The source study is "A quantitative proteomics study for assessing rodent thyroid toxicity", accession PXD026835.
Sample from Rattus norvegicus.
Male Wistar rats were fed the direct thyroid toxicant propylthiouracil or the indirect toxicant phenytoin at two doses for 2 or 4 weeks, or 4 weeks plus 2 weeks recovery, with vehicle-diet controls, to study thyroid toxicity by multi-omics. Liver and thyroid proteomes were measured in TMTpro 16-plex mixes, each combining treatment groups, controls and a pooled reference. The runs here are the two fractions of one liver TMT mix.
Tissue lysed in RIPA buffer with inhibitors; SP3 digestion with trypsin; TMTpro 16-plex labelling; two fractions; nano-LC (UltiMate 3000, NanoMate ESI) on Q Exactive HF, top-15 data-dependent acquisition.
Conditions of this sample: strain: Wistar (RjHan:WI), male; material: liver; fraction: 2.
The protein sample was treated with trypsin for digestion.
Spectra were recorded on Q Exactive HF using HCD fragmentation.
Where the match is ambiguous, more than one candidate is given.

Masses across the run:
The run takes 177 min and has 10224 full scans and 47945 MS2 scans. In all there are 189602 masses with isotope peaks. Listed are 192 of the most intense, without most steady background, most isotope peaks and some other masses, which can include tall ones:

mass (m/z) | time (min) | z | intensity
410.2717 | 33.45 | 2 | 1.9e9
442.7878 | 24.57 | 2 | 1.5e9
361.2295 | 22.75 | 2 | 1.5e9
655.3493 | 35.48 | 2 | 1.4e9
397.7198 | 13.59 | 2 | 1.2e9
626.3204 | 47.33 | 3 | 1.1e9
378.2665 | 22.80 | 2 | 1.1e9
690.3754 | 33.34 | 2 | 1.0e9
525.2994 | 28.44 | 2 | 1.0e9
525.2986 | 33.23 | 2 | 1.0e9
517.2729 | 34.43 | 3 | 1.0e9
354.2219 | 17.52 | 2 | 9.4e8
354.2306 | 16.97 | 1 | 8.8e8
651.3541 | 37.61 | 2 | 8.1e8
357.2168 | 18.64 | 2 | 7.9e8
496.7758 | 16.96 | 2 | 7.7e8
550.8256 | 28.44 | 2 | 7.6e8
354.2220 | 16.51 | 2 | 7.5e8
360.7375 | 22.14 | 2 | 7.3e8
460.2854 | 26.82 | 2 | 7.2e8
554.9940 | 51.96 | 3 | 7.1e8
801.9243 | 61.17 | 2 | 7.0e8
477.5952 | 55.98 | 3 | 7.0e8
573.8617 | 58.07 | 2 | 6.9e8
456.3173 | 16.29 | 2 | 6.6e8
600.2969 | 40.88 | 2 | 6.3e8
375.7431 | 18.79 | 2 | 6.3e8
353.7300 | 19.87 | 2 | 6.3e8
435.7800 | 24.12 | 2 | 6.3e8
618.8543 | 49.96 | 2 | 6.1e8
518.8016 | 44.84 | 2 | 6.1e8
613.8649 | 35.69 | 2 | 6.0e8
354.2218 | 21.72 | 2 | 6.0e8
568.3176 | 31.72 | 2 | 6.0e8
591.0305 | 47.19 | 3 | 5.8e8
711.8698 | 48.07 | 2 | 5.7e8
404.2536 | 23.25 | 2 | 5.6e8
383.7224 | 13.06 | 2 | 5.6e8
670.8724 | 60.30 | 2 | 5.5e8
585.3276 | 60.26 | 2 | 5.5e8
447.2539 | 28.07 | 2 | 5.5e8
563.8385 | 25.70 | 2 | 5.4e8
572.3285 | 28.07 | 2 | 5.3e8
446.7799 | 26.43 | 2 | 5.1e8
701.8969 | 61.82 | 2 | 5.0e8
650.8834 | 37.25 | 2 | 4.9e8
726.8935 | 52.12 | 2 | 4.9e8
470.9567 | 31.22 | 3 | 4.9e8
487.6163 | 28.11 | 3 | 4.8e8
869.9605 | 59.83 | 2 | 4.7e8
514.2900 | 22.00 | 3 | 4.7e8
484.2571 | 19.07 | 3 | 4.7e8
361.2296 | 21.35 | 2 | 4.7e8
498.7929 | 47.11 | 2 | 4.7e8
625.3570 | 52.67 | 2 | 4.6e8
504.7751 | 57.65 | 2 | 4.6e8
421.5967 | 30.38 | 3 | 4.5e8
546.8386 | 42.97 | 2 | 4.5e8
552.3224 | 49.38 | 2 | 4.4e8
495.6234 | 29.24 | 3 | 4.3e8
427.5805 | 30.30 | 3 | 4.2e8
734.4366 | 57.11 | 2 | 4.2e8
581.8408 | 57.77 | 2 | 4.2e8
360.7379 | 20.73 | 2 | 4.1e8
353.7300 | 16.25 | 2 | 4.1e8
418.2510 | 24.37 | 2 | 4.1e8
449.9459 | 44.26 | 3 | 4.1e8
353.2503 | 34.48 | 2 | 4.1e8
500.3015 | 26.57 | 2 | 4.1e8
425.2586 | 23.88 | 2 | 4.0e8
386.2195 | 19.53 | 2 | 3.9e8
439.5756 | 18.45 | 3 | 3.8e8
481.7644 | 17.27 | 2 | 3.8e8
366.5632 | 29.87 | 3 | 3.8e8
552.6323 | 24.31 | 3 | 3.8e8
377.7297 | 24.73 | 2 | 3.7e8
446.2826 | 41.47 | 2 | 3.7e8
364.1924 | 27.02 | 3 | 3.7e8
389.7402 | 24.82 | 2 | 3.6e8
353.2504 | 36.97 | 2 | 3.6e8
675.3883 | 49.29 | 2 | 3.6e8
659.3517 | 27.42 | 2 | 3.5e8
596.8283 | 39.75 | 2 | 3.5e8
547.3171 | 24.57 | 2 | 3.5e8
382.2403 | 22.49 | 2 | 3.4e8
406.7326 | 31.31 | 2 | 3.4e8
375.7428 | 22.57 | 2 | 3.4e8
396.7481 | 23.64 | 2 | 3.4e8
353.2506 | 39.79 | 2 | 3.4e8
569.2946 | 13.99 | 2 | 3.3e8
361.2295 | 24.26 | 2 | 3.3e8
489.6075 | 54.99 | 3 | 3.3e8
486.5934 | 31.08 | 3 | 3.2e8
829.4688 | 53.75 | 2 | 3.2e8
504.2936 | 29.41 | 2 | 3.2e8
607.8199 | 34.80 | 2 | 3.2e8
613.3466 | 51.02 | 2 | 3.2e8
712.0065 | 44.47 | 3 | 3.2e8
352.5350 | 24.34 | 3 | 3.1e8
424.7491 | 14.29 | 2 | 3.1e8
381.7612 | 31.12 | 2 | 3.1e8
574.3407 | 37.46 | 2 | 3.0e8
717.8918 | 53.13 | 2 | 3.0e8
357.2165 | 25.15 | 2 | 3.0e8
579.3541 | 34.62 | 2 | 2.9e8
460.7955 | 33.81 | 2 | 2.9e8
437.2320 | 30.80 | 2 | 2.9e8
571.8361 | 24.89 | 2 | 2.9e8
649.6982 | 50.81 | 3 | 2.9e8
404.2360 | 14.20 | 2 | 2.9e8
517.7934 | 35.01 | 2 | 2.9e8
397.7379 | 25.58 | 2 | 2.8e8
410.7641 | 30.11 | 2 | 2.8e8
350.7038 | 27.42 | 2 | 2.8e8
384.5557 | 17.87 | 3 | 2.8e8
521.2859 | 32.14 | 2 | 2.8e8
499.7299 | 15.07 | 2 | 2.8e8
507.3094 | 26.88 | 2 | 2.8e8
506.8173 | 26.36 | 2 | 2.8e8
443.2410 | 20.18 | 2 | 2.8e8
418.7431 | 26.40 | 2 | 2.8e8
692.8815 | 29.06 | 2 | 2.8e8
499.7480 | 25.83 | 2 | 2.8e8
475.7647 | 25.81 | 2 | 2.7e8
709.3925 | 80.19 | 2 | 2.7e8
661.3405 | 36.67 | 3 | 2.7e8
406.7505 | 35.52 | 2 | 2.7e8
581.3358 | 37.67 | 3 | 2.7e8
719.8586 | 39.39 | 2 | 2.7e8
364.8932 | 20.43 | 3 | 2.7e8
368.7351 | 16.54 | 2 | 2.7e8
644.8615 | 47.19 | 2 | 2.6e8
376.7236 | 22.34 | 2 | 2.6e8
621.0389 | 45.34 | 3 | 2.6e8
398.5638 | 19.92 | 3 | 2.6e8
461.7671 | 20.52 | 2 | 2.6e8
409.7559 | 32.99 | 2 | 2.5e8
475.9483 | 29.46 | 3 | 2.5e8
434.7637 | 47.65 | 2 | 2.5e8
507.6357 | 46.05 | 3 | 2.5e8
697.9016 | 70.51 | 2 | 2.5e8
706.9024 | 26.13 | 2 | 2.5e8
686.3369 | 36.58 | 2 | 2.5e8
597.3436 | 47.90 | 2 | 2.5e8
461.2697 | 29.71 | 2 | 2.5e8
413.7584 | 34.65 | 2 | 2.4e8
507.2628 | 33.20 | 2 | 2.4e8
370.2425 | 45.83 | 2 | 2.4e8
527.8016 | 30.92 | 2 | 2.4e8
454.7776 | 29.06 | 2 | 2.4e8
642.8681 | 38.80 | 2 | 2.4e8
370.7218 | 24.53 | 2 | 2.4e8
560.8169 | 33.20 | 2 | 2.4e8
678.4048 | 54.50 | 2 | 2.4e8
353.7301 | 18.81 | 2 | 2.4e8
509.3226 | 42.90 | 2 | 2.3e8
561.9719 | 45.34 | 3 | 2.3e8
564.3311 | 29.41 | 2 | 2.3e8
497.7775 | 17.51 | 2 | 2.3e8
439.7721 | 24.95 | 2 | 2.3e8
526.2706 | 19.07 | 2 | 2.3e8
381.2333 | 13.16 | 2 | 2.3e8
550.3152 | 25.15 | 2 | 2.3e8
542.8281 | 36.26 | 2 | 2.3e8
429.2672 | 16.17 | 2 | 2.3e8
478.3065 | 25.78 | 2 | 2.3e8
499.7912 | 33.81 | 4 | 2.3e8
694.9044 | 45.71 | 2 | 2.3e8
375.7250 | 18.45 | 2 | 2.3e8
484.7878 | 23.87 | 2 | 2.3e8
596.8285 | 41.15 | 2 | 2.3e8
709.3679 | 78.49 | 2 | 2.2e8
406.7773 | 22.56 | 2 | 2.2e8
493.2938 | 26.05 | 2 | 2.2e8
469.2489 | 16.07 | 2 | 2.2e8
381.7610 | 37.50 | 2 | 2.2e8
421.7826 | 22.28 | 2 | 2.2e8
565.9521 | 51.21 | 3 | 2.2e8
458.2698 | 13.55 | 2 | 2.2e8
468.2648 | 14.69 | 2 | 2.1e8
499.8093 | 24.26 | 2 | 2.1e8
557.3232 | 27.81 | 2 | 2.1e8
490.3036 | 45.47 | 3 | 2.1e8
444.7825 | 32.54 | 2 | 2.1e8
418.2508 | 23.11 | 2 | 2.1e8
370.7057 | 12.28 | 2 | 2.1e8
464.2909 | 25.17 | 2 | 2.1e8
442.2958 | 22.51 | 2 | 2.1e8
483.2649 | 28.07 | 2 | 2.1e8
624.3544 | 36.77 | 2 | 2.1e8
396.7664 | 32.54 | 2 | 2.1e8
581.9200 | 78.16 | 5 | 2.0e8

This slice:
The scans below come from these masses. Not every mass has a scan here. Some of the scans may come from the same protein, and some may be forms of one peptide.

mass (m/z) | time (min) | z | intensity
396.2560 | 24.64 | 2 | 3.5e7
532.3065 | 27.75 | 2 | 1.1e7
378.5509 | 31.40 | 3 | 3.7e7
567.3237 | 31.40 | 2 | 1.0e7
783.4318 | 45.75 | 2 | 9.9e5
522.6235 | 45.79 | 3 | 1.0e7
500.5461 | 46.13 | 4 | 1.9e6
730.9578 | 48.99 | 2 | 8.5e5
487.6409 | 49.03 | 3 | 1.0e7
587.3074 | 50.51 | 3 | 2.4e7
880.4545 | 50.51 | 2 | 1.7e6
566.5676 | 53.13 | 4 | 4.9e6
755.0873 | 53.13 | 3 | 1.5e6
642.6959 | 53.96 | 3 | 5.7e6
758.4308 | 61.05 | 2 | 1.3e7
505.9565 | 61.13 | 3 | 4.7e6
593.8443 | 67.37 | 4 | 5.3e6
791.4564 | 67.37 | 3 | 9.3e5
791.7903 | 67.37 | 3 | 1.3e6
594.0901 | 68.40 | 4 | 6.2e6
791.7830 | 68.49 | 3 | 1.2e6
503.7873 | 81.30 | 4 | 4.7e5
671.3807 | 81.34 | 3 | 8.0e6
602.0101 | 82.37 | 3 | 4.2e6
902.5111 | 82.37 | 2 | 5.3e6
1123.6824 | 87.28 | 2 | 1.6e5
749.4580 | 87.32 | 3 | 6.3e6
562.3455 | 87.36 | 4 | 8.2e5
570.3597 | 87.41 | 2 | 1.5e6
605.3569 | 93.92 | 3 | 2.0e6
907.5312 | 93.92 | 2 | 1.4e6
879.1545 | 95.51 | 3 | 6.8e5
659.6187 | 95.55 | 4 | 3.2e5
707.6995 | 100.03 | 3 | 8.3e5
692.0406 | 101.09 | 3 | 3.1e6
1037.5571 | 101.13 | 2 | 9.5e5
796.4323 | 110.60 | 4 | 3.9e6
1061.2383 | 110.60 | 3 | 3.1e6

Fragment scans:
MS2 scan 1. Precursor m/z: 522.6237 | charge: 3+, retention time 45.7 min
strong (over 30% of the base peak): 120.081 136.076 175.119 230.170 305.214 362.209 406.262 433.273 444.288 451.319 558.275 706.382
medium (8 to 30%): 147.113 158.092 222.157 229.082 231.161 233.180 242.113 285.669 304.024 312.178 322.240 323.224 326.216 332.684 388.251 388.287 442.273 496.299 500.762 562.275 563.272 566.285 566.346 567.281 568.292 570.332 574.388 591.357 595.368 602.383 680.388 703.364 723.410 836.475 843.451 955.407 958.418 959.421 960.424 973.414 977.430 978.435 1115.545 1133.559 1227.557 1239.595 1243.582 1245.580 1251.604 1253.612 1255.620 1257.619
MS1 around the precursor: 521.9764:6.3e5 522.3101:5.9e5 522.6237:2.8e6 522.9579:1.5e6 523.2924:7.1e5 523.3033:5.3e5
Rank 1: [TMTpro]-RFDYNDK[TMTpro], 99%
Labelled peaks: imm(F) at 120.081, imm(Y) at 136.076, b1++ at 231.161, cleaved tag at 305.214, b3++ at 362.209, y1 at 451.319, b5++ at 500.762, b6++ at 558.275, y2 at 566.346, b2-NH3 at 591.357, y3 at 680.388, b3-NH3 at 706.382, b3 at 723.410, y4 at 843.451, b6 at 1115.545

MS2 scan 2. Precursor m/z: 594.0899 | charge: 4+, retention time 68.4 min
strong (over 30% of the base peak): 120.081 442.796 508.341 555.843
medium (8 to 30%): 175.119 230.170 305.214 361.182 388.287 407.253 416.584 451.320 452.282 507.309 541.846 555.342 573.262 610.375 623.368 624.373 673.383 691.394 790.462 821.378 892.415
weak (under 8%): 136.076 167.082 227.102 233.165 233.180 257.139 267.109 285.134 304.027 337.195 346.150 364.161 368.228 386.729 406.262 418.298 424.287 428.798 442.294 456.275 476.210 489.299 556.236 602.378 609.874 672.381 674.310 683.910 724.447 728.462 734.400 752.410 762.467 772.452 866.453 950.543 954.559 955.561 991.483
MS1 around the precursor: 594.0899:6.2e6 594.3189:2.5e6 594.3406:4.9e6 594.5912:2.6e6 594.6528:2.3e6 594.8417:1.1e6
Rank 1: [TMTpro]-FK[TMTpro]PEHFLNEN[Deamidated]GK[TMTpro], 99%
Labelled peaks: imm(F) at 120.081, internal PE at 227.102, internal HF-CO at 257.139, internal EH at 267.109, internal HF at 285.134, cleaved tag at 305.214, internal PEH-H2O at 346.150, internal PEH at 364.161, b5+++ at 416.584, a1 at 424.287, b2++ at 442.796, y1 at 451.320, b1 at 452.282, y2 at 508.341, b4++ at 555.843, y3 at 623.368, b5++ at 624.373, y4-H2O at 734.400, y4 at 752.410, y5 at 866.453

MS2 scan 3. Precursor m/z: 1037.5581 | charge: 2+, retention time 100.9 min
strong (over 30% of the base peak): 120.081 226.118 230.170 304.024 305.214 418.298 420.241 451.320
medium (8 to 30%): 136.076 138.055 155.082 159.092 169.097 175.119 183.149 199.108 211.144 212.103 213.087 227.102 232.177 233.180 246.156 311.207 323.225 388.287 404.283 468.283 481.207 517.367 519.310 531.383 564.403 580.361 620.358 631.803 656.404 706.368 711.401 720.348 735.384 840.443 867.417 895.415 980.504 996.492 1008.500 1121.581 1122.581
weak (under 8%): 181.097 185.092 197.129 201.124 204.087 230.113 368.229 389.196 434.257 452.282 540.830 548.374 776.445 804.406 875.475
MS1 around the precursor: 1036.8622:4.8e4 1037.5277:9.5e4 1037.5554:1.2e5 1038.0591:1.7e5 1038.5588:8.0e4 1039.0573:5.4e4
Rank 1: [TMTpro]-DVTDC[Carbamidomethyl]LLIEMEK[TMTpro], 99%
Labelled peaks: cleaved tag at 305.214, b1 at 420.241, y1 at 451.320, b2 at 519.310, y2 at 580.361, b3 at 620.358, y3 at 711.401, b4 at 735.384, y4 at 840.443, a5 at 867.417, b5 at 895.415, a6 at 980.504, b6 at 1008.500, b7 at 1121.581, b7 M+1 at 1122.581

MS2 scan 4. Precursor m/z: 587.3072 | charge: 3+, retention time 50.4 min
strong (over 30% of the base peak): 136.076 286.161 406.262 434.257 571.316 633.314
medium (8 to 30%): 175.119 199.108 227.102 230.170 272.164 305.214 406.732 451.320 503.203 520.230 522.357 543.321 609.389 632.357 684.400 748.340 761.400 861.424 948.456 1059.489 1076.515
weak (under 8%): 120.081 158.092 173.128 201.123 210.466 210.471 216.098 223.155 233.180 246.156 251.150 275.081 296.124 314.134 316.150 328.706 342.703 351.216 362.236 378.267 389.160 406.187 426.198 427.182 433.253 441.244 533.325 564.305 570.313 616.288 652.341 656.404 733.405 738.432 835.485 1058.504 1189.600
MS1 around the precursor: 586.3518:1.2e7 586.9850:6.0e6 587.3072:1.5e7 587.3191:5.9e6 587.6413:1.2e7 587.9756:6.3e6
Rank 1: [TMTpro]-EHLQSLDINC[Carbamidomethyl]AR, 99%
Labelled peaks: y1-NH3 at 158.092, internal SL-CO at 173.128, y1 at 175.119, internal SL at 201.123, internal QS at 216.098, internal HL-CO at 223.155, y2 at 246.156, internal HL at 251.150, internal NC[Carbamidomethyl] at 275.081, b2++ at 286.161, cleaved tag at 305.214, internal SLD at 316.150, b3++ at 342.703, y3-NH3 at 389.160, y3 at 406.187, a1 at 406.262, b4++ at 406.732, b1 at 434.257, b5-H2O++ at 441.244, y4-NH3 at 503.203, y4 at 520.230, a2 at 543.321, b7++ at 564.305, b2 at 571.316, y5-NH3 at 616.288, y5 at 633.314, a3 at 656.404, b3 at 684.400, y6 at 748.340, y7 at 861.424, y8 at 948.456, y9-H2O at 1058.504, y9-NH3 at 1059.489, y9 at 1076.515, y10 at 1189.600

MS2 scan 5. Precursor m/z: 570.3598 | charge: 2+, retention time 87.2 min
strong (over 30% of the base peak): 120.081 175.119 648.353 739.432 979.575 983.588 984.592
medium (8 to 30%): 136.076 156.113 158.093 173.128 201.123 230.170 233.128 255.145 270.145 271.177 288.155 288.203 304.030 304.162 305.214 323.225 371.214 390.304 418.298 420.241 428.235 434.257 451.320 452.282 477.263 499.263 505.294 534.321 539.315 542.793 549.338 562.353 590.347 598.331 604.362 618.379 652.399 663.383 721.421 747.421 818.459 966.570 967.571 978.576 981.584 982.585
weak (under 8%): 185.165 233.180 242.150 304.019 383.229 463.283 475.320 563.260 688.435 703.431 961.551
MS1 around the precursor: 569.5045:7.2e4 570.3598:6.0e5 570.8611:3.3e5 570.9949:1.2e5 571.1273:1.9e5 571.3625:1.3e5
Rank 1: [TMTpro]-FSLSILR, 99%
Labelled peaks: imm(F) at 120.081, y1-NH3 at 158.093, y1 at 175.119, internal SLS-H2O at 270.145, y2-NH3 at 271.177, internal SLS at 288.155, y2 at 288.203, cleaved tag at 305.214, b1 at 452.282, b2 at 539.315, b3 at 652.399, y6 at 688.435, b4-H2O at 721.421, b4 at 739.432

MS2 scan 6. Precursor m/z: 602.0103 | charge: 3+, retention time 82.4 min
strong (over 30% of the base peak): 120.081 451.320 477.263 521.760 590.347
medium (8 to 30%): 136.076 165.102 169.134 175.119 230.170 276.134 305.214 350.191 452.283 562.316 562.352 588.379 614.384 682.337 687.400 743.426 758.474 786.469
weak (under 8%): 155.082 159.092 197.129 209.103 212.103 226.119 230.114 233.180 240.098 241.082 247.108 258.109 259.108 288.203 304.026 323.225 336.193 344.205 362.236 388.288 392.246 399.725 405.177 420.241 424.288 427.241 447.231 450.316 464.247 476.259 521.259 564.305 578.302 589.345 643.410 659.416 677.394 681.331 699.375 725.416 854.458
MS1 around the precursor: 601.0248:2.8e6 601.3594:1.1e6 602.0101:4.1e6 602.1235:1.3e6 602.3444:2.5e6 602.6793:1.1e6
Rank 1: [TMTpro]-GDIPVFQEYK[TMTpro], 99%
Labelled peaks: imm(F) at 120.081, imm(Y) at 136.076, internal PV-CO at 169.134, internal PV at 197.129, internal QE-CO at 230.114, internal QE-H2O at 240.098, internal QE at 258.109, internal FQ at 276.134, cleaved tag at 305.214, b1 at 362.236, internal FQE at 405.177, y4-H2O++ at 427.241, y1 at 451.320, b2 at 477.263, a3 at 562.352, b3 at 590.347, y2 at 614.384, b4 at 687.400, y3-H2O at 725.416, y3 at 743.426, a5 at 758.474, b5 at 786.469, y4-NH3 at 854.458

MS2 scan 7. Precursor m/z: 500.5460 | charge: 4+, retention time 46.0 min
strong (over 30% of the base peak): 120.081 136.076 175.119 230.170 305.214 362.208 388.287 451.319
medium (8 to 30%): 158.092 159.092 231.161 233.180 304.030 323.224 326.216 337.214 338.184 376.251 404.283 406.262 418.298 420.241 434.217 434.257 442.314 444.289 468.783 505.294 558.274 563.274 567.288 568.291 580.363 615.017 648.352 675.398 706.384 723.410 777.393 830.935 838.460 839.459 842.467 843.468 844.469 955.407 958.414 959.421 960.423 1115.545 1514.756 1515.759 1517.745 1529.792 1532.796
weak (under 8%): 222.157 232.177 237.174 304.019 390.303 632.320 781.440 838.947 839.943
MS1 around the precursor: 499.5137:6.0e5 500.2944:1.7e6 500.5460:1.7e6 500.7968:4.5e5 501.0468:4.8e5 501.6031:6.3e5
Rank 1: [TMTpro]-RFDYNDK[TMTpro]K[TMTpro] with an M+1 precursor, 95%
Labelled peaks: imm(F) at 120.081, imm(Y) at 136.076, b1++ at 231.161, cleaved tag at 305.214, b3++ at 362.208, y2++ at 442.314, y1 at 451.319, b6++ at 558.274, b3-NH3 at 706.384, b3 at 723.410, b6 at 1115.545

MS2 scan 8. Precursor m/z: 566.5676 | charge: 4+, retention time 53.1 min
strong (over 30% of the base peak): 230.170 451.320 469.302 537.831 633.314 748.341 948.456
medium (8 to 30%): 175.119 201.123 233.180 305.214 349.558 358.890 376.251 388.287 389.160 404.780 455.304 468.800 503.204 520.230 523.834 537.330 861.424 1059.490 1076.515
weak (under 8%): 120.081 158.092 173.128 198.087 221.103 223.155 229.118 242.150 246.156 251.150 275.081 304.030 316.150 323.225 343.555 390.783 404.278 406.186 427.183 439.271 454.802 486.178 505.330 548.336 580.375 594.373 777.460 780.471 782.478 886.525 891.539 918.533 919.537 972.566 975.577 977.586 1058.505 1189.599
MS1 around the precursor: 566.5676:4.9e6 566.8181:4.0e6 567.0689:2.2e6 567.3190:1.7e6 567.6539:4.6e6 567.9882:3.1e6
Relative to scan 4, the neutral mass is about 503.34 Da heavier. Recurring here: scan 4's y3, y4, y5, y6, y7, y8, y9 and y10. Moved by the same mass, divided by the ion's charge: scan 4's b2++ to 537.831 (b4++ here), b3++ to 594.373 (b5++ here).
Rank 1: [TMTpro]-AK[TMTpro]EHLQSLDINC[Carbamidomethyl]AR, 99%
Labelled peaks: y1-NH3 at 158.092, internal SL-CO at 173.128, y1 at 175.119, internal SL at 201.123, internal HL-CO at 223.155, internal LD at 229.118, internal LQ at 242.150, y2 at 246.156, internal HL at 251.150, internal NC[Carbamidomethyl] at 275.081, cleaved tag at 305.214, internal SLD at 316.150, b4+++ at 358.890, b1 at 376.251, y3-NH3 at 389.160, b2++ at 404.780, y3 at 406.186, b6+++ at 439.271, b3++ at 469.302, y4-NH3 at 503.204, y4 at 520.230, b4++ at 537.831, b5++ at 594.373, y5 at 633.314, y6 at 748.341, y7 at 861.424, y8 at 948.456, y9-H2O at 1058.505, y9-NH3 at 1059.490, y9 at 1076.515, y10 at 1189.599

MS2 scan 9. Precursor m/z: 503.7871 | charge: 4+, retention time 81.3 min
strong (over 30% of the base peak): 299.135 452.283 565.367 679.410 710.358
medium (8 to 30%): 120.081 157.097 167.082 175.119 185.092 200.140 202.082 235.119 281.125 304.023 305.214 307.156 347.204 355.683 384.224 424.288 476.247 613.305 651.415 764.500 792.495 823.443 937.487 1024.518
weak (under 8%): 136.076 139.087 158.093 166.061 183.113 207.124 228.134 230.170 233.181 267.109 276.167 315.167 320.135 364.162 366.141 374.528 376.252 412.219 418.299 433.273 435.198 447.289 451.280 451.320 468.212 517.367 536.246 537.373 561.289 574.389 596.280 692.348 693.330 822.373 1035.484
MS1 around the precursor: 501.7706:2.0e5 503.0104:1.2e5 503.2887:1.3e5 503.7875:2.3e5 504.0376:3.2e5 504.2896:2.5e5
Rank 1: [TMTpro]-FINLVPSNLPHEATR, 99%
Labelled peaks: imm(F) at 120.081, internal PS-CO at 157.097, y1-NH3 at 158.093, internal PS-H2O at 167.082, y1 at 175.119, internal PS at 185.092, internal IN-CO at 200.140, internal SN at 202.082, internal PH-CO at 207.124, internal IN at 228.134, internal PH at 235.119, internal HE at 267.109, y2 at 276.167, internal PSN-H2O at 281.125, internal PSN at 299.135, cleaved tag at 305.214, y5++ at 307.156, internal SNL at 315.167, y3 at 347.204, y6++ at 355.683, internal PHE at 364.162, y10+++ at 374.528, internal PSNL at 412.219, a1 at 424.288, internal PHEA at 435.198, b1 at 452.283, y4 at 476.247, internal PHEAT at 536.246, a2 at 537.373, y10++ at 561.289, b2 at 565.367, y5-NH3 at 596.280, y5 at 613.305, a3 at 651.415, b3 at 679.410, y6-H2O at 692.348, y6-NH3 at 693.330, y6 at 710.358, a4 at 764.500, b4 at 792.495, y7 at 823.443, y8 at 937.487, y9 at 1024.518

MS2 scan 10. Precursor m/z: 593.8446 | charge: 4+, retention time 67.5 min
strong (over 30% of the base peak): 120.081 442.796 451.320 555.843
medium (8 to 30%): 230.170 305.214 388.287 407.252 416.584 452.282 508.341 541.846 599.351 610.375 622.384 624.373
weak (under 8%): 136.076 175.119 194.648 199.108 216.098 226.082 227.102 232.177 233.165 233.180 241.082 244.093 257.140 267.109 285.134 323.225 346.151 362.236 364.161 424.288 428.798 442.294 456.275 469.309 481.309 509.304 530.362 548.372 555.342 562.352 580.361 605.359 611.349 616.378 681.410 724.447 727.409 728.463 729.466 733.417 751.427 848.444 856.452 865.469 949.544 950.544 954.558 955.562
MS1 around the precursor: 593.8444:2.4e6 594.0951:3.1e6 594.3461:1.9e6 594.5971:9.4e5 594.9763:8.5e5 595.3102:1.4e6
Compared with scan 2, the neutral mass is about 0.98 Da lighter. The peaks in common include scan 2's b1, b2++, b4++, b5++, b5+++, y1 and y2. Shifted by that mass: scan 2's y3 to 622.384, y4 to 751.427, y5 to 865.469.
Rank 1: [TMTpro]-FK[TMTpro]PEHFLNENGK[TMTpro], 99%
Labelled peaks: imm(F) at 120.081, internal PE-CO at 199.108, internal NE-CO at 216.098, internal NE-H2O at 226.082, internal PE at 227.102, internal NE at 244.093, internal HF-CO at 257.140, internal EH at 267.109, internal HF at 285.134, cleaved tag at 305.214, internal PEH-H2O at 346.151, internal PEH at 364.161, b5+++ at 416.584, a1 at 424.288, b2++ at 442.796, y1 at 451.320, b1 at 452.282, y2 at 508.341, internal K[TMTpro]P at 530.362, b4++ at 555.843, y3-NH3 at 605.359, y3 at 622.384, b5++ at 624.373, y4-H2O at 733.417, y4 at 751.427, y5-NH3 at 848.444, y5 at 865.469

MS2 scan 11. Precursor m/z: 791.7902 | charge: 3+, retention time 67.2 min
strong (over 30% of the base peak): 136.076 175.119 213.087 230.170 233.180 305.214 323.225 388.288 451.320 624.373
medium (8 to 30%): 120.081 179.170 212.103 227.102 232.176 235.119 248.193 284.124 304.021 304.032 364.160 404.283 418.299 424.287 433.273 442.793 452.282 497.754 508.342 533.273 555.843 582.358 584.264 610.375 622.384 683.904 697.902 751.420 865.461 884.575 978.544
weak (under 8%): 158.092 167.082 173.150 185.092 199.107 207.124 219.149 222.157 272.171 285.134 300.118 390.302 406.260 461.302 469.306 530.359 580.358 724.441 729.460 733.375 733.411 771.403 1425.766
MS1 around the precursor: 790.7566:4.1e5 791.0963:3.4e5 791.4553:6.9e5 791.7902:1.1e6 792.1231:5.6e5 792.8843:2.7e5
Rank 1: [TMTpro]-FK[TMTpro]PEHFLNENGK[TMTpro] with an M+1 precursor, 99%
Labelled peaks: imm(F) at 120.081, cleaved tag at 305.214, internal PEH at 364.160, a1 at 424.287, b2++ at 442.793, y1 at 451.320, b1 at 452.282, y2 at 508.342, b4++ at 555.843, y3 at 622.384, b5++ at 624.373, b6++ at 697.902, y4-H2O at 733.411, y4 at 751.420, y5 at 865.461, b2 at 884.575, y6 at 978.544

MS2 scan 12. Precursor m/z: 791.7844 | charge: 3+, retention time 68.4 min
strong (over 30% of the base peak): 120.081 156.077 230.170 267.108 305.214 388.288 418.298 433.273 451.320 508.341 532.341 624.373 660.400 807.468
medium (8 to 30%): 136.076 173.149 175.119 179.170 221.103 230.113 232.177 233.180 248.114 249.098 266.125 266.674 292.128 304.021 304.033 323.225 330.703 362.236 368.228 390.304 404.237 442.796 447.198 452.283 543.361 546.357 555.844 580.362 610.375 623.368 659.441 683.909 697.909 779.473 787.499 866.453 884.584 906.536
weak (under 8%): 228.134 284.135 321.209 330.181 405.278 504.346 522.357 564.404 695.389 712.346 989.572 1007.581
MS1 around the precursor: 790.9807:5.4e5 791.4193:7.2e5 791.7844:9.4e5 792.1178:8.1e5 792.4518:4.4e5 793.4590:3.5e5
Same neutral mass as scan 2, at another charge and at about the same time. Recurring here: scan 2's b1, b2++, b4++, b5++, y1, y2, y3 and y5.
Rank 1: [TMTpro]-FK[TMTpro]PEHFLNEN[Deamidated]GK[TMTpro], 99%
Labelled peaks: imm(F) at 120.081, cleaved tag at 305.214, b2++ at 442.796, y1 at 451.320, b1 at 452.283, y2 at 508.341, b4++ at 555.844, y3 at 623.368, b5++ at 624.373, b6++ at 697.909, y5 at 866.453, b2 at 884.584

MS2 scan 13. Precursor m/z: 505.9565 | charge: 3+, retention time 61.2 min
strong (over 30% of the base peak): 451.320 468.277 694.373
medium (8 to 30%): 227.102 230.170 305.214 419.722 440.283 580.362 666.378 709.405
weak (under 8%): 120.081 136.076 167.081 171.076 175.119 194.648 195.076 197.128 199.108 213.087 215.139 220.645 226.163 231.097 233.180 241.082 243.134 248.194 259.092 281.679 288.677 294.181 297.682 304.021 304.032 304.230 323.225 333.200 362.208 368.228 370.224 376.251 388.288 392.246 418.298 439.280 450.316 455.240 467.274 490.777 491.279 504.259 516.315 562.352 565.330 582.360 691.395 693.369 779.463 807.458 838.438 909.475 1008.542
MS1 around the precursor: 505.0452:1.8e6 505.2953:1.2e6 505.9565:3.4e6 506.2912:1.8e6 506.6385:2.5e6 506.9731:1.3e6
Rank 1: [TMTpro]-YPEIEEK[TMTpro], 99%
Labelled peaks: imm(Y) at 136.076, internal PE-CO at 199.108, internal EI-CO at 215.139, y1++ at 226.163, internal PE at 227.102, internal EE-CO at 231.097, internal EE-H2O at 241.082, internal EI at 243.134, internal EE at 259.092, y2-H2O++ at 281.679, cleaved tag at 305.214, a1 at 440.283, y1 at 451.320, b1 at 468.277, y2-H2O at 562.352, b2 at 565.330, y2 at 580.362, a3 at 666.378, y3-H2O at 691.395, b3 at 694.373, y3 at 709.405, a4 at 779.463, b4 at 807.458

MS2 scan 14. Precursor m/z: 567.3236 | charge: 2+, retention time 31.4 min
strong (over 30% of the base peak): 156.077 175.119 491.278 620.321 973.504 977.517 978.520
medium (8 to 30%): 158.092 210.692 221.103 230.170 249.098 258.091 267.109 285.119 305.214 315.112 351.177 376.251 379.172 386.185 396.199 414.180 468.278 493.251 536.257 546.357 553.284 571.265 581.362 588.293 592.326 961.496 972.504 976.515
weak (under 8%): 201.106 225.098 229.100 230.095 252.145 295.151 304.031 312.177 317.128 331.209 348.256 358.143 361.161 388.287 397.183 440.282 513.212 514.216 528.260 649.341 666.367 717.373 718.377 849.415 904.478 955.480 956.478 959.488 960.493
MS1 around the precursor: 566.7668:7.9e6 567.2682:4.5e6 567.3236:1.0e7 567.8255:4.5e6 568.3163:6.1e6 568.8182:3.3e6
Rank 1: [TMTpro]-YLPGSHR, 90%
Labelled peaks: y1-NH3 at 158.092, y1 at 175.119, y2-NH3 at 295.151, cleaved tag at 305.214, y2 at 312.177, a1 at 440.282, b1 at 468.278, y5-NH3 at 536.257, y5 at 553.284, b2 at 581.362, y6-NH3 at 649.341, y6 at 666.367

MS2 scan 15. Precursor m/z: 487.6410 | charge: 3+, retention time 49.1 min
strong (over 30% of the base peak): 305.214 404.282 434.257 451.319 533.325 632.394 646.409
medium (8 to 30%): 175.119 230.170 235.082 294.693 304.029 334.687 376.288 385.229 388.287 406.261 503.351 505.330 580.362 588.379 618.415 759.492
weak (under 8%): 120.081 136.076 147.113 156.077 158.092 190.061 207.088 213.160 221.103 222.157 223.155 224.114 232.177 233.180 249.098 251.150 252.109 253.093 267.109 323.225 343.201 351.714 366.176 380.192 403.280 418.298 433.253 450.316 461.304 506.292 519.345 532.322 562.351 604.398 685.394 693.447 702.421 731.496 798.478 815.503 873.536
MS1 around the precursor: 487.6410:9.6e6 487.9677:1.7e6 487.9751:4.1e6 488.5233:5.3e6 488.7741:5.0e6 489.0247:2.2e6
Rank 1: [TMTpro]-EVLLNHK[TMTpro], 99%
Labelled peaks: internal VL at 213.160, internal NH-CO at 224.114, internal NH at 252.109, y2++ at 294.693, cleaved tag at 305.214, y3-NH3++ at 343.201, y3++ at 351.714, a1 at 406.261, b1 at 434.257, y1 at 451.319, a2 at 505.330, b2 at 533.325, y2 at 588.379, a3 at 618.415, b3 at 646.409, y3-NH3 at 685.394, y3 at 702.421, a4 at 731.496, b4 at 759.492, y4-NH3 at 798.478, y4 at 815.503, b5 at 873.536

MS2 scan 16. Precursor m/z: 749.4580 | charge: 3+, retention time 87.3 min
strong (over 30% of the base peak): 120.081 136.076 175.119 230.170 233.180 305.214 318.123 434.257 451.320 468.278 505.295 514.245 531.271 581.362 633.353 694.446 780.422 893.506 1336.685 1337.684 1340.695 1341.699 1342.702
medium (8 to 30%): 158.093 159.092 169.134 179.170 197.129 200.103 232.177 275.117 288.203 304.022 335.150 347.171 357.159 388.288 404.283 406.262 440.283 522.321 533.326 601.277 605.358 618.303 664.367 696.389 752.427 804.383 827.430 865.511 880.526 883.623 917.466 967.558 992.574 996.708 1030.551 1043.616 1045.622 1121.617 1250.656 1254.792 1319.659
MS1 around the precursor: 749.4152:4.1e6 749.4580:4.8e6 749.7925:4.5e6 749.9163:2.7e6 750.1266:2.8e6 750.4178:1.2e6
Rank 1: [TMTpro]-EAQFLVEELK[TMTpro]K[TMTpro], 99%
Labelled peaks: imm(F) at 120.081, cleaved tag at 305.214, internal AQF at 347.171, a1 at 406.262, b1 at 434.257, y1 at 451.320, b2 at 505.295, a3 at 605.358, b3 at 633.353, a4 at 752.427, b4 at 780.422, a5 at 865.511, y2 at 883.623, b5 at 893.506, b6 at 992.574, y3 at 996.708, b7 at 1121.617, b8 at 1250.656, y5 at 1254.792
Further peaks fit a co-eluting peptide: [TMTpro]-YIIWSPVC[Carbamidomethyl]R [z=2] - y1 at 175.119, y2 at 335.150, y4 at 531.271, b2 at 581.362, y5 at 618.303, b3 at 694.446, y6 at 804.383, b4 at 880.526, y7 at 917.466, b5 at 967.558, y8 at 1030.551

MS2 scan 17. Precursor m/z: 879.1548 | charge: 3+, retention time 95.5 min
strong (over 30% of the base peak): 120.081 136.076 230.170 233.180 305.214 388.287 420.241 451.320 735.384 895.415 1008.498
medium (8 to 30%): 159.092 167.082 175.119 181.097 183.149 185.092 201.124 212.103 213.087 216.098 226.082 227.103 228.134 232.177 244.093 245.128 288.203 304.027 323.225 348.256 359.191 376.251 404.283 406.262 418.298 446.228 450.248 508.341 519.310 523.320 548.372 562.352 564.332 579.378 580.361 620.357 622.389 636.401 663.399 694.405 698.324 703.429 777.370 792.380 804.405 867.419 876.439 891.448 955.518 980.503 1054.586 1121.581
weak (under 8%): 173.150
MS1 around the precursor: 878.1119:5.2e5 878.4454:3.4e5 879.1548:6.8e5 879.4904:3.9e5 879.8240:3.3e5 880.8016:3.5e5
Against scan 3, this peptide measures about 561.34 Da heavier. Shared peaks include that scan's b2, b3, b4, b5, b6, b7, y1 and y2.
Rank 1: [TMTpro]-DVTDC[Carbamidomethyl]LLIEMEK[TMTpro]EK[TMTpro], 99%
Labelled peaks: cleaved tag at 305.214, b1 at 420.241, y1 at 451.320, b2 at 519.310, y2-H2O at 562.352, y2 at 580.361, b3 at 620.357, b4 at 735.384, a5 at 867.419, b5 at 895.415, a6 at 980.503, b6 at 1008.498, b7 at 1121.581

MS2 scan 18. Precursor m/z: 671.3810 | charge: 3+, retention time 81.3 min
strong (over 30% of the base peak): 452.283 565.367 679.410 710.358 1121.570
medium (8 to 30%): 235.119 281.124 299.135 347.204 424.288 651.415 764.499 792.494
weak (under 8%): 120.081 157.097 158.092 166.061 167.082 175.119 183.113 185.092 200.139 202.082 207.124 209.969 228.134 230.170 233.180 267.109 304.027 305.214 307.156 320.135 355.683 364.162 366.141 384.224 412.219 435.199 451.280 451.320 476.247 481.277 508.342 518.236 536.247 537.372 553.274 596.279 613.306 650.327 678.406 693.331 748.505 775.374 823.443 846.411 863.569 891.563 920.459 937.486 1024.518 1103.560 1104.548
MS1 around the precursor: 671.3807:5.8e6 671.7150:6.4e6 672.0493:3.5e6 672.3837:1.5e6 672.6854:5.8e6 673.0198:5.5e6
The same neutral mass as scan 9, at another charge and at about the same time. The peaks in common include scan 9's y4, y5, y5++, y6, y6++, y7, y8 and y9.
Rank 1: [TMTpro]-FINLVPSNLPHEATR, 99%
Labelled peaks: imm(F) at 120.081, internal PS-CO at 157.097, y1-NH3 at 158.092, internal PS-H2O at 167.082, y1 at 175.119, internal PS at 185.092, internal IN-CO at 200.139, internal SN at 202.082, internal PH-CO at 207.124, internal IN at 228.134, internal PH at 235.119, internal HE at 267.109, internal PSN-H2O at 281.124, internal PSN at 299.135, cleaved tag at 305.214, y5++ at 307.156, y3 at 347.204, y6++ at 355.683, internal PHE at 364.162, internal PSNL at 412.219, a1 at 424.288, internal PHEA at 435.199, b1 at 452.283, y4 at 476.247, internal PHEAT at 536.247, a2 at 537.372, b2 at 565.367, y5-NH3 at 596.279, y5 at 613.306, a3 at 651.415, b3 at 679.410, y6-NH3 at 693.331, y6 at 710.358, a4 at 764.499, b4 at 792.494, y7 at 823.443, a5 at 863.569, b5 at 891.563, y8-NH3 at 920.459, y8 at 937.486, y9 at 1024.518, y10-H2O at 1103.560, y10-NH3 at 1104.548, y10 at 1121.570

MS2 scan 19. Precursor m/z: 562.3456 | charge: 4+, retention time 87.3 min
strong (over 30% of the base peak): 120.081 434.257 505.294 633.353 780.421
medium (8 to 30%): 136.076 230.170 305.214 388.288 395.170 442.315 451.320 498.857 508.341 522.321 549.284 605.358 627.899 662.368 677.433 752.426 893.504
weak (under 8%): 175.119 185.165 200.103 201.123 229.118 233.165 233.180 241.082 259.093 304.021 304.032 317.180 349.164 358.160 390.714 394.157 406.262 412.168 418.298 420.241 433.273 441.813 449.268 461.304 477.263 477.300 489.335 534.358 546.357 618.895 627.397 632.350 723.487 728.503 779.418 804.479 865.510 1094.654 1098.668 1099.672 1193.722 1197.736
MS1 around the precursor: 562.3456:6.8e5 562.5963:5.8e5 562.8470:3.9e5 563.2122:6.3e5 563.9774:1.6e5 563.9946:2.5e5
Same neutral mass as scan 16, in a different charge state and at about the same time. Shared peaks include scan 16's b1, b2, b3, b4, b5 and y1.
Rank 1: [TMTpro]-EAQFLVEELK[TMTpro]K[TMTpro], 99%
Labelled peaks: imm(F) at 120.081, internal AQ at 200.103, internal VE-CO at 201.123, internal VE at 229.118, internal EE-H2O at 241.082, internal EE at 259.093, cleaved tag at 305.214, internal VEE at 358.160, a1 at 406.262, b1 at 434.257, y2++ at 442.315, y1 at 451.320, a2 at 477.300, y3++ at 498.857, b2 at 505.294, a3 at 605.358, y5-H2O++ at 618.895, y5++ at 627.899, b3 at 633.353, y6++ at 677.433, a4 at 752.426, b4 at 780.421, internal EELK[TMTpro] at 804.479, a5 at 865.510, b5 at 893.504

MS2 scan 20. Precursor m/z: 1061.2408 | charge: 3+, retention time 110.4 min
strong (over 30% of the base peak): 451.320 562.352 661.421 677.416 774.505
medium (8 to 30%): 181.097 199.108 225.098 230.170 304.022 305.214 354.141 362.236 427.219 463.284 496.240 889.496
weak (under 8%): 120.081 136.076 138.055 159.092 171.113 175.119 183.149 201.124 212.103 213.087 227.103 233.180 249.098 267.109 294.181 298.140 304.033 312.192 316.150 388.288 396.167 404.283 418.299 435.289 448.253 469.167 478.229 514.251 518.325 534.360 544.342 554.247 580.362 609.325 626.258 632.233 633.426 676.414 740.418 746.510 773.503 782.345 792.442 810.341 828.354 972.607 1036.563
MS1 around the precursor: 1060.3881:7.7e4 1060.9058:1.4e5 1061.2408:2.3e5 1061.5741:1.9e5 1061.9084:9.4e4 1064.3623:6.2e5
Rank 1: [TMTpro]-GTVVIPTLDSLLYDSHEFPDPEK[TMTpro] with an M+1 precursor, 99%
Labelled peaks: imm(F) at 120.081, imm(Y) at 136.076, internal PT-CO at 171.113, internal PT-H2O at 181.097, internal PT at 199.108, internal TV at 201.124, internal PD at 213.087, internal SH at 225.098, internal PE at 227.103, internal HE-H2O at 249.098, internal HE at 267.109, internal IPT-H2O at 294.181, internal LDS-H2O at 298.140, cleaved tag at 305.214, internal IPT at 312.192, internal LDS at 316.150, internal SHE at 354.141, b1 at 362.236, internal PTLD at 427.219, a2 at 435.289, y1 at 451.320, b2 at 463.284, internal DSHE at 469.167, internal PTLDS at 514.251, a3 at 534.360, b3-H2O at 544.342, b3 at 562.352, y2 at 580.362, a4 at 633.426, b4 at 661.421, y3 at 677.416, a5 at 746.510, b5 at 774.505, y4 at 792.442, y5 at 889.496, b7 at 972.607, y6 at 1036.563

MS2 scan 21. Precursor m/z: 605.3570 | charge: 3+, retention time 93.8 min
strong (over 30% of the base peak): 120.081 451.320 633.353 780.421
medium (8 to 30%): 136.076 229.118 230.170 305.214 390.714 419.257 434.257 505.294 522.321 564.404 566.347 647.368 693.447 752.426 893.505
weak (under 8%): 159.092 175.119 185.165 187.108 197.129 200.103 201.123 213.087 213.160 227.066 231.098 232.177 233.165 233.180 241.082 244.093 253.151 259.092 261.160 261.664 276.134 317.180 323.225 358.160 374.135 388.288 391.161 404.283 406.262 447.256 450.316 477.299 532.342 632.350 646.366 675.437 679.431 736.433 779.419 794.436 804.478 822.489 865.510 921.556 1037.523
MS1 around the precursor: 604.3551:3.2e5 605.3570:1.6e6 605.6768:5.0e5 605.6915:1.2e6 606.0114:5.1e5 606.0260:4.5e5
Against scan 16, the neutral mass is about 432.30 Da lighter. Recurring here: that scan's b1, b2, b3, b4, b5 and y1. Moved by the same mass: scan 16's y3 to 564.404 (y2 here), y5 to 822.489 (y4 here).
Rank 1: [TMTpro]-EAQFLVEELK[TMTpro], 99%
Labelled peaks: imm(F) at 120.081, internal LV-CO at 185.165, internal AQ at 200.103, internal VE-CO at 201.123, internal LV at 213.160, internal VE at 229.118, internal EE-CO at 231.098, internal FL-CO at 233.165, internal EE-H2O at 241.082, internal EE at 259.092, internal FL at 261.160, internal QF at 276.134, cleaved tag at 305.214, internal VEE at 358.160, a1 at 406.262, b1 at 434.257, y1 at 451.320, a2 at 477.299, b2 at 505.294, y2 at 564.404, b3 at 633.353, y3-H2O at 675.437, y3 at 693.447, a4 at 752.426, b4 at 780.421, y4-H2O at 804.478, y4 at 822.489, a5 at 865.510, b5 at 893.505, y5 at 921.556
Further peaks fit a co-eluting peptide: [TMTpro]-NLDFQDVLDK[TMTpro] [z=3] - b2 at 532.342, y2 at 566.347, b3 at 647.368, y3 at 679.431, b4 at 794.436, b6 at 1037.523

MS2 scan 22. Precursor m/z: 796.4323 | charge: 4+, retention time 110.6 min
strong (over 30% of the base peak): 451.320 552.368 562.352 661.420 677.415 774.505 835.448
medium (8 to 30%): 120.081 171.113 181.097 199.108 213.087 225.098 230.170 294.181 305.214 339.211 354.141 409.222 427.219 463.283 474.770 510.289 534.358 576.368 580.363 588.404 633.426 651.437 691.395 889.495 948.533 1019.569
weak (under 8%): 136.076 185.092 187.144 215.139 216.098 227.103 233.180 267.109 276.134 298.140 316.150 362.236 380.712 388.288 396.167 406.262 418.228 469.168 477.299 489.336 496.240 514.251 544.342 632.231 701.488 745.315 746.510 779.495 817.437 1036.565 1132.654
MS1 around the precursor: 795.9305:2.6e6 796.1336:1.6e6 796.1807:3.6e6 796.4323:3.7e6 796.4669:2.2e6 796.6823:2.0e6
Rank 1: [TMTpro]-GTVVIPTLDSLLYDSHEFPDPEK[TMTpro] with an M+2 precursor, 90%
Labelled peaks: imm(F) at 120.081, imm(Y) at 136.076, internal PT-CO at 171.113, internal PT-H2O at 181.097, internal PD-CO at 185.092, internal TL-CO at 187.144, internal PT at 199.108, internal PD at 213.087, internal TL at 215.139, internal SH at 225.098, internal PE at 227.103, internal HE at 267.109, internal LDS-H2O at 298.140, cleaved tag at 305.214, internal LDS at 316.150, y3++ at 339.211, internal SHE at 354.141, b1 at 362.236, internal PTLD at 427.219, y1 at 451.320, b2 at 463.283, internal DSHE at 469.168, internal PTLDS at 514.251, a3 at 534.358, b3-H2O at 544.342, b3 at 562.352, y2 at 580.363, a4 at 633.426, b4 at 661.420, y3 at 677.415, a5 at 746.510, b5 at 774.505, y5 at 889.495, y6 at 1036.565

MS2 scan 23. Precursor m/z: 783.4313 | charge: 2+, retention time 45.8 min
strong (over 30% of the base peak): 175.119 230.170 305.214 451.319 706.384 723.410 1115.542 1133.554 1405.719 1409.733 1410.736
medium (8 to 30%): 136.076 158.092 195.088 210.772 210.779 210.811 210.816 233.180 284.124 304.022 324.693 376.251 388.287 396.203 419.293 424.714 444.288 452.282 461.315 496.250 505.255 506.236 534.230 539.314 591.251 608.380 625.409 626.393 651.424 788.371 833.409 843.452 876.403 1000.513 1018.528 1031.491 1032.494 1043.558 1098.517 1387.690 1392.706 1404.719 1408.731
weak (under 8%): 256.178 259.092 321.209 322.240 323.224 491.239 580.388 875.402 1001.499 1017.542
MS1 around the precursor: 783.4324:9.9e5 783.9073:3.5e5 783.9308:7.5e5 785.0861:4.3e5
Same neutral mass as scan 1, at another charge and at about the same time. Recurring here: that scan's b3, b6, y1 and y4.
Rank 1: [TMTpro]-RFDYNDK[TMTpro], 95%
Labelled peaks: imm(Y) at 136.076, cleaved tag at 305.214, y1 at 451.319, b1 at 461.315, a2 at 580.388, b2 at 608.380, b3-NH3 at 706.384, b3 at 723.410, y4 at 843.452, b5 at 1000.513, b6-NH3 at 1098.517, b6 at 1115.542

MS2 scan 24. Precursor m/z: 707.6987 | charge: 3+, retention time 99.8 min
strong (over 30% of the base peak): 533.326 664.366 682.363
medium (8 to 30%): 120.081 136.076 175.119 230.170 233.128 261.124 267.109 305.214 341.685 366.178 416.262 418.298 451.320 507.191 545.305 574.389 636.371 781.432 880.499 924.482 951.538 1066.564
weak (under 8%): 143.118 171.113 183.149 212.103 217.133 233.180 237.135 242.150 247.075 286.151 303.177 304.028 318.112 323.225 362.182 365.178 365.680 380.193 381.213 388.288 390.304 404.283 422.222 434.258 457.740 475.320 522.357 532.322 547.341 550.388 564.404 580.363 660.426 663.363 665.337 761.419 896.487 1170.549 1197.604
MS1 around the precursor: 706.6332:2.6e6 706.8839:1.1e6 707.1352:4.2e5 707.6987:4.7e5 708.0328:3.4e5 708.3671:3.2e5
Rank 1: [TMTpro]-LDMPYMDAVVHEIQR, 99%
Labelled peaks: imm(Y) at 136.076, internal AV-CO at 143.118, internal AV at 171.113, y1 at 175.119, internal PY-CO at 233.128, internal VH at 237.135, internal IQ at 242.150, internal DM at 247.075, internal PY at 261.124, internal HE at 267.109, y2-NH3 at 286.151, y2 at 303.177, cleaved tag at 305.214, internal MDA at 318.112, y5++ at 341.685, internal HEI-H2O at 362.182, internal VHE at 366.178, internal HEI at 380.193, a1 at 390.304, y3 at 416.262, b1 at 418.298, internal DMPY at 507.191, b2 at 533.326, y4 at 545.305, a3 at 636.371, b3 at 664.366, y5-NH3 at 665.337, y5 at 682.363, b4 at 761.419, y6 at 781.432, y7 at 880.499, a5 at 896.487, b5 at 924.482, y8 at 951.538, y9 at 1066.564, b7 at 1170.549, y10 at 1197.604

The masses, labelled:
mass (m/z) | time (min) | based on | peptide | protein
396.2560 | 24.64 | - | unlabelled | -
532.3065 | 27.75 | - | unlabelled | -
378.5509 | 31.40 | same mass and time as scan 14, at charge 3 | [TMTpro]-YLPGSHR | Cyp2e1
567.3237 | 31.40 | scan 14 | [TMTpro]-YLPGSHR | Cyp2e1
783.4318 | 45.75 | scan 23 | [TMTpro]-RFDYNDK[TMTpro] | Cyp2e1
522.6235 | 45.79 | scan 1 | [TMTpro]-RFDYNDK[TMTpro] | Cyp2e1
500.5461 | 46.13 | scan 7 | [TMTpro]-RFDYNDK[TMTpro]K[TMTpro] with an M+1 precursor | Cyp2e1
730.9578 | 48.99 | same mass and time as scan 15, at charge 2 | [TMTpro]-EVLLNHK[TMTpro] | Cyp2e1
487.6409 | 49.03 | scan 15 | [TMTpro]-EVLLNHK[TMTpro] | Cyp2e1
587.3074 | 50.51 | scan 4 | [TMTpro]-EHLQSLDINC[Carbamidomethyl]AR | Cyp2e1
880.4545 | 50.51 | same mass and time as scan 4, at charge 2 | [TMTpro]-EHLQSLDINC[Carbamidomethyl]AR | Cyp2e1
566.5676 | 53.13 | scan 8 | [TMTpro]-AK[TMTpro]EHLQSLDINC[Carbamidomethyl]AR | Cyp2e1
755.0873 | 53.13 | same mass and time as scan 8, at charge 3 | [TMTpro]-AK[TMTpro]EHLQSLDINC[Carbamidomethyl]AR | Cyp2e1
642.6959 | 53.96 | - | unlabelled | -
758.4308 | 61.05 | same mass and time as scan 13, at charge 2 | [TMTpro]-YPEIEEK[TMTpro] | Cyp2e1
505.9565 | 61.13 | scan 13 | [TMTpro]-YPEIEEK[TMTpro] | Cyp2e1
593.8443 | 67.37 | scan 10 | [TMTpro]-FK[TMTpro]PEHFLNENGK[TMTpro] | Cyp2e1
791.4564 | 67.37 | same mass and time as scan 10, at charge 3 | [TMTpro]-FK[TMTpro]PEHFLNENGK[TMTpro] | Cyp2e1
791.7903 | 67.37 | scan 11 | [TMTpro]-FK[TMTpro]PEHFLNENGK[TMTpro] with an M+1 precursor | Cyp2e1
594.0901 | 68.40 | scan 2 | [TMTpro]-FK[TMTpro]PEHFLNEN[Deamidated]GK[TMTpro] | Cyp2e1
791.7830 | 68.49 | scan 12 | [TMTpro]-FK[TMTpro]PEHFLNEN[Deamidated]GK[TMTpro] | Cyp2e1
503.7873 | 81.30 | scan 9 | [TMTpro]-FINLVPSNLPHEATR | Cyp2e1
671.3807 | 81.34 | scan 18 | [TMTpro]-FINLVPSNLPHEATR | Cyp2e1
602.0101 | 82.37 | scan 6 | [TMTpro]-GDIPVFQEYK[TMTpro] | Cyp2e1
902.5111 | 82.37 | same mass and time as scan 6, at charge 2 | [TMTpro]-GDIPVFQEYK[TMTpro] | Cyp2e1
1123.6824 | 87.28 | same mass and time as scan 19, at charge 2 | [TMTpro]-EAQFLVEELK[TMTpro]K[TMTpro] | Cyp2e1
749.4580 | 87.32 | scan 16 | [TMTpro]-EAQFLVEELK[TMTpro]K[TMTpro] | Cyp2e1
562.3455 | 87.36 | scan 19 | [TMTpro]-EAQFLVEELK[TMTpro]K[TMTpro] | Cyp2e1
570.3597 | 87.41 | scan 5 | [TMTpro]-FSLSILR | Cyp2e1
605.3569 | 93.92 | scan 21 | [TMTpro]-EAQFLVEELK[TMTpro] | Cyp2e1
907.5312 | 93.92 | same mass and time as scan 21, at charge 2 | [TMTpro]-EAQFLVEELK[TMTpro] | Cyp2e1
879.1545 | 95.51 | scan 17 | [TMTpro]-DVTDC[Carbamidomethyl]LLIEMEK[TMTpro]EK[TMTpro] | Cyp2e1
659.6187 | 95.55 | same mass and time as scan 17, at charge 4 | [TMTpro]-DVTDC[Carbamidomethyl]LLIEMEK[TMTpro]EK[TMTpro] | Cyp2e1
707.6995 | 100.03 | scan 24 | [TMTpro]-LDMPYMDAVVHEIQR | Cyp2e1
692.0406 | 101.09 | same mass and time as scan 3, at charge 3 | [TMTpro]-DVTDC[Carbamidomethyl]LLIEMEK[TMTpro] | Cyp2e1
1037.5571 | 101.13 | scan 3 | [TMTpro]-DVTDC[Carbamidomethyl]LLIEMEK[TMTpro] | Cyp2e1
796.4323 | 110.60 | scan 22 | [TMTpro]-GTVVIPTLDSLLYDSHEFPDPEK[TMTpro] with an M+2 precursor | Cyp2e1
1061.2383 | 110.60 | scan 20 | [TMTpro]-GTVVIPTLDSLLYDSHEFPDPEK[TMTpro] with an M+1 precursor | Cyp2e1

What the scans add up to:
- Scans 1, 2, 3, 4, 5, 6, 7, 8, 9, 10, 11, 12, 13, 14, 15, 16, 17, 18, 19, 20, 21, 22, 23 and 24: 17 peptides of Cytochrome P450 2E1 (Cyp2e1, P05182). These scans cover residues 88-94, 101-110, 128-134, 150-160, 188-195, 227-233, 250-277, 318-324, 345-374 and 386-420 of its 493 residues.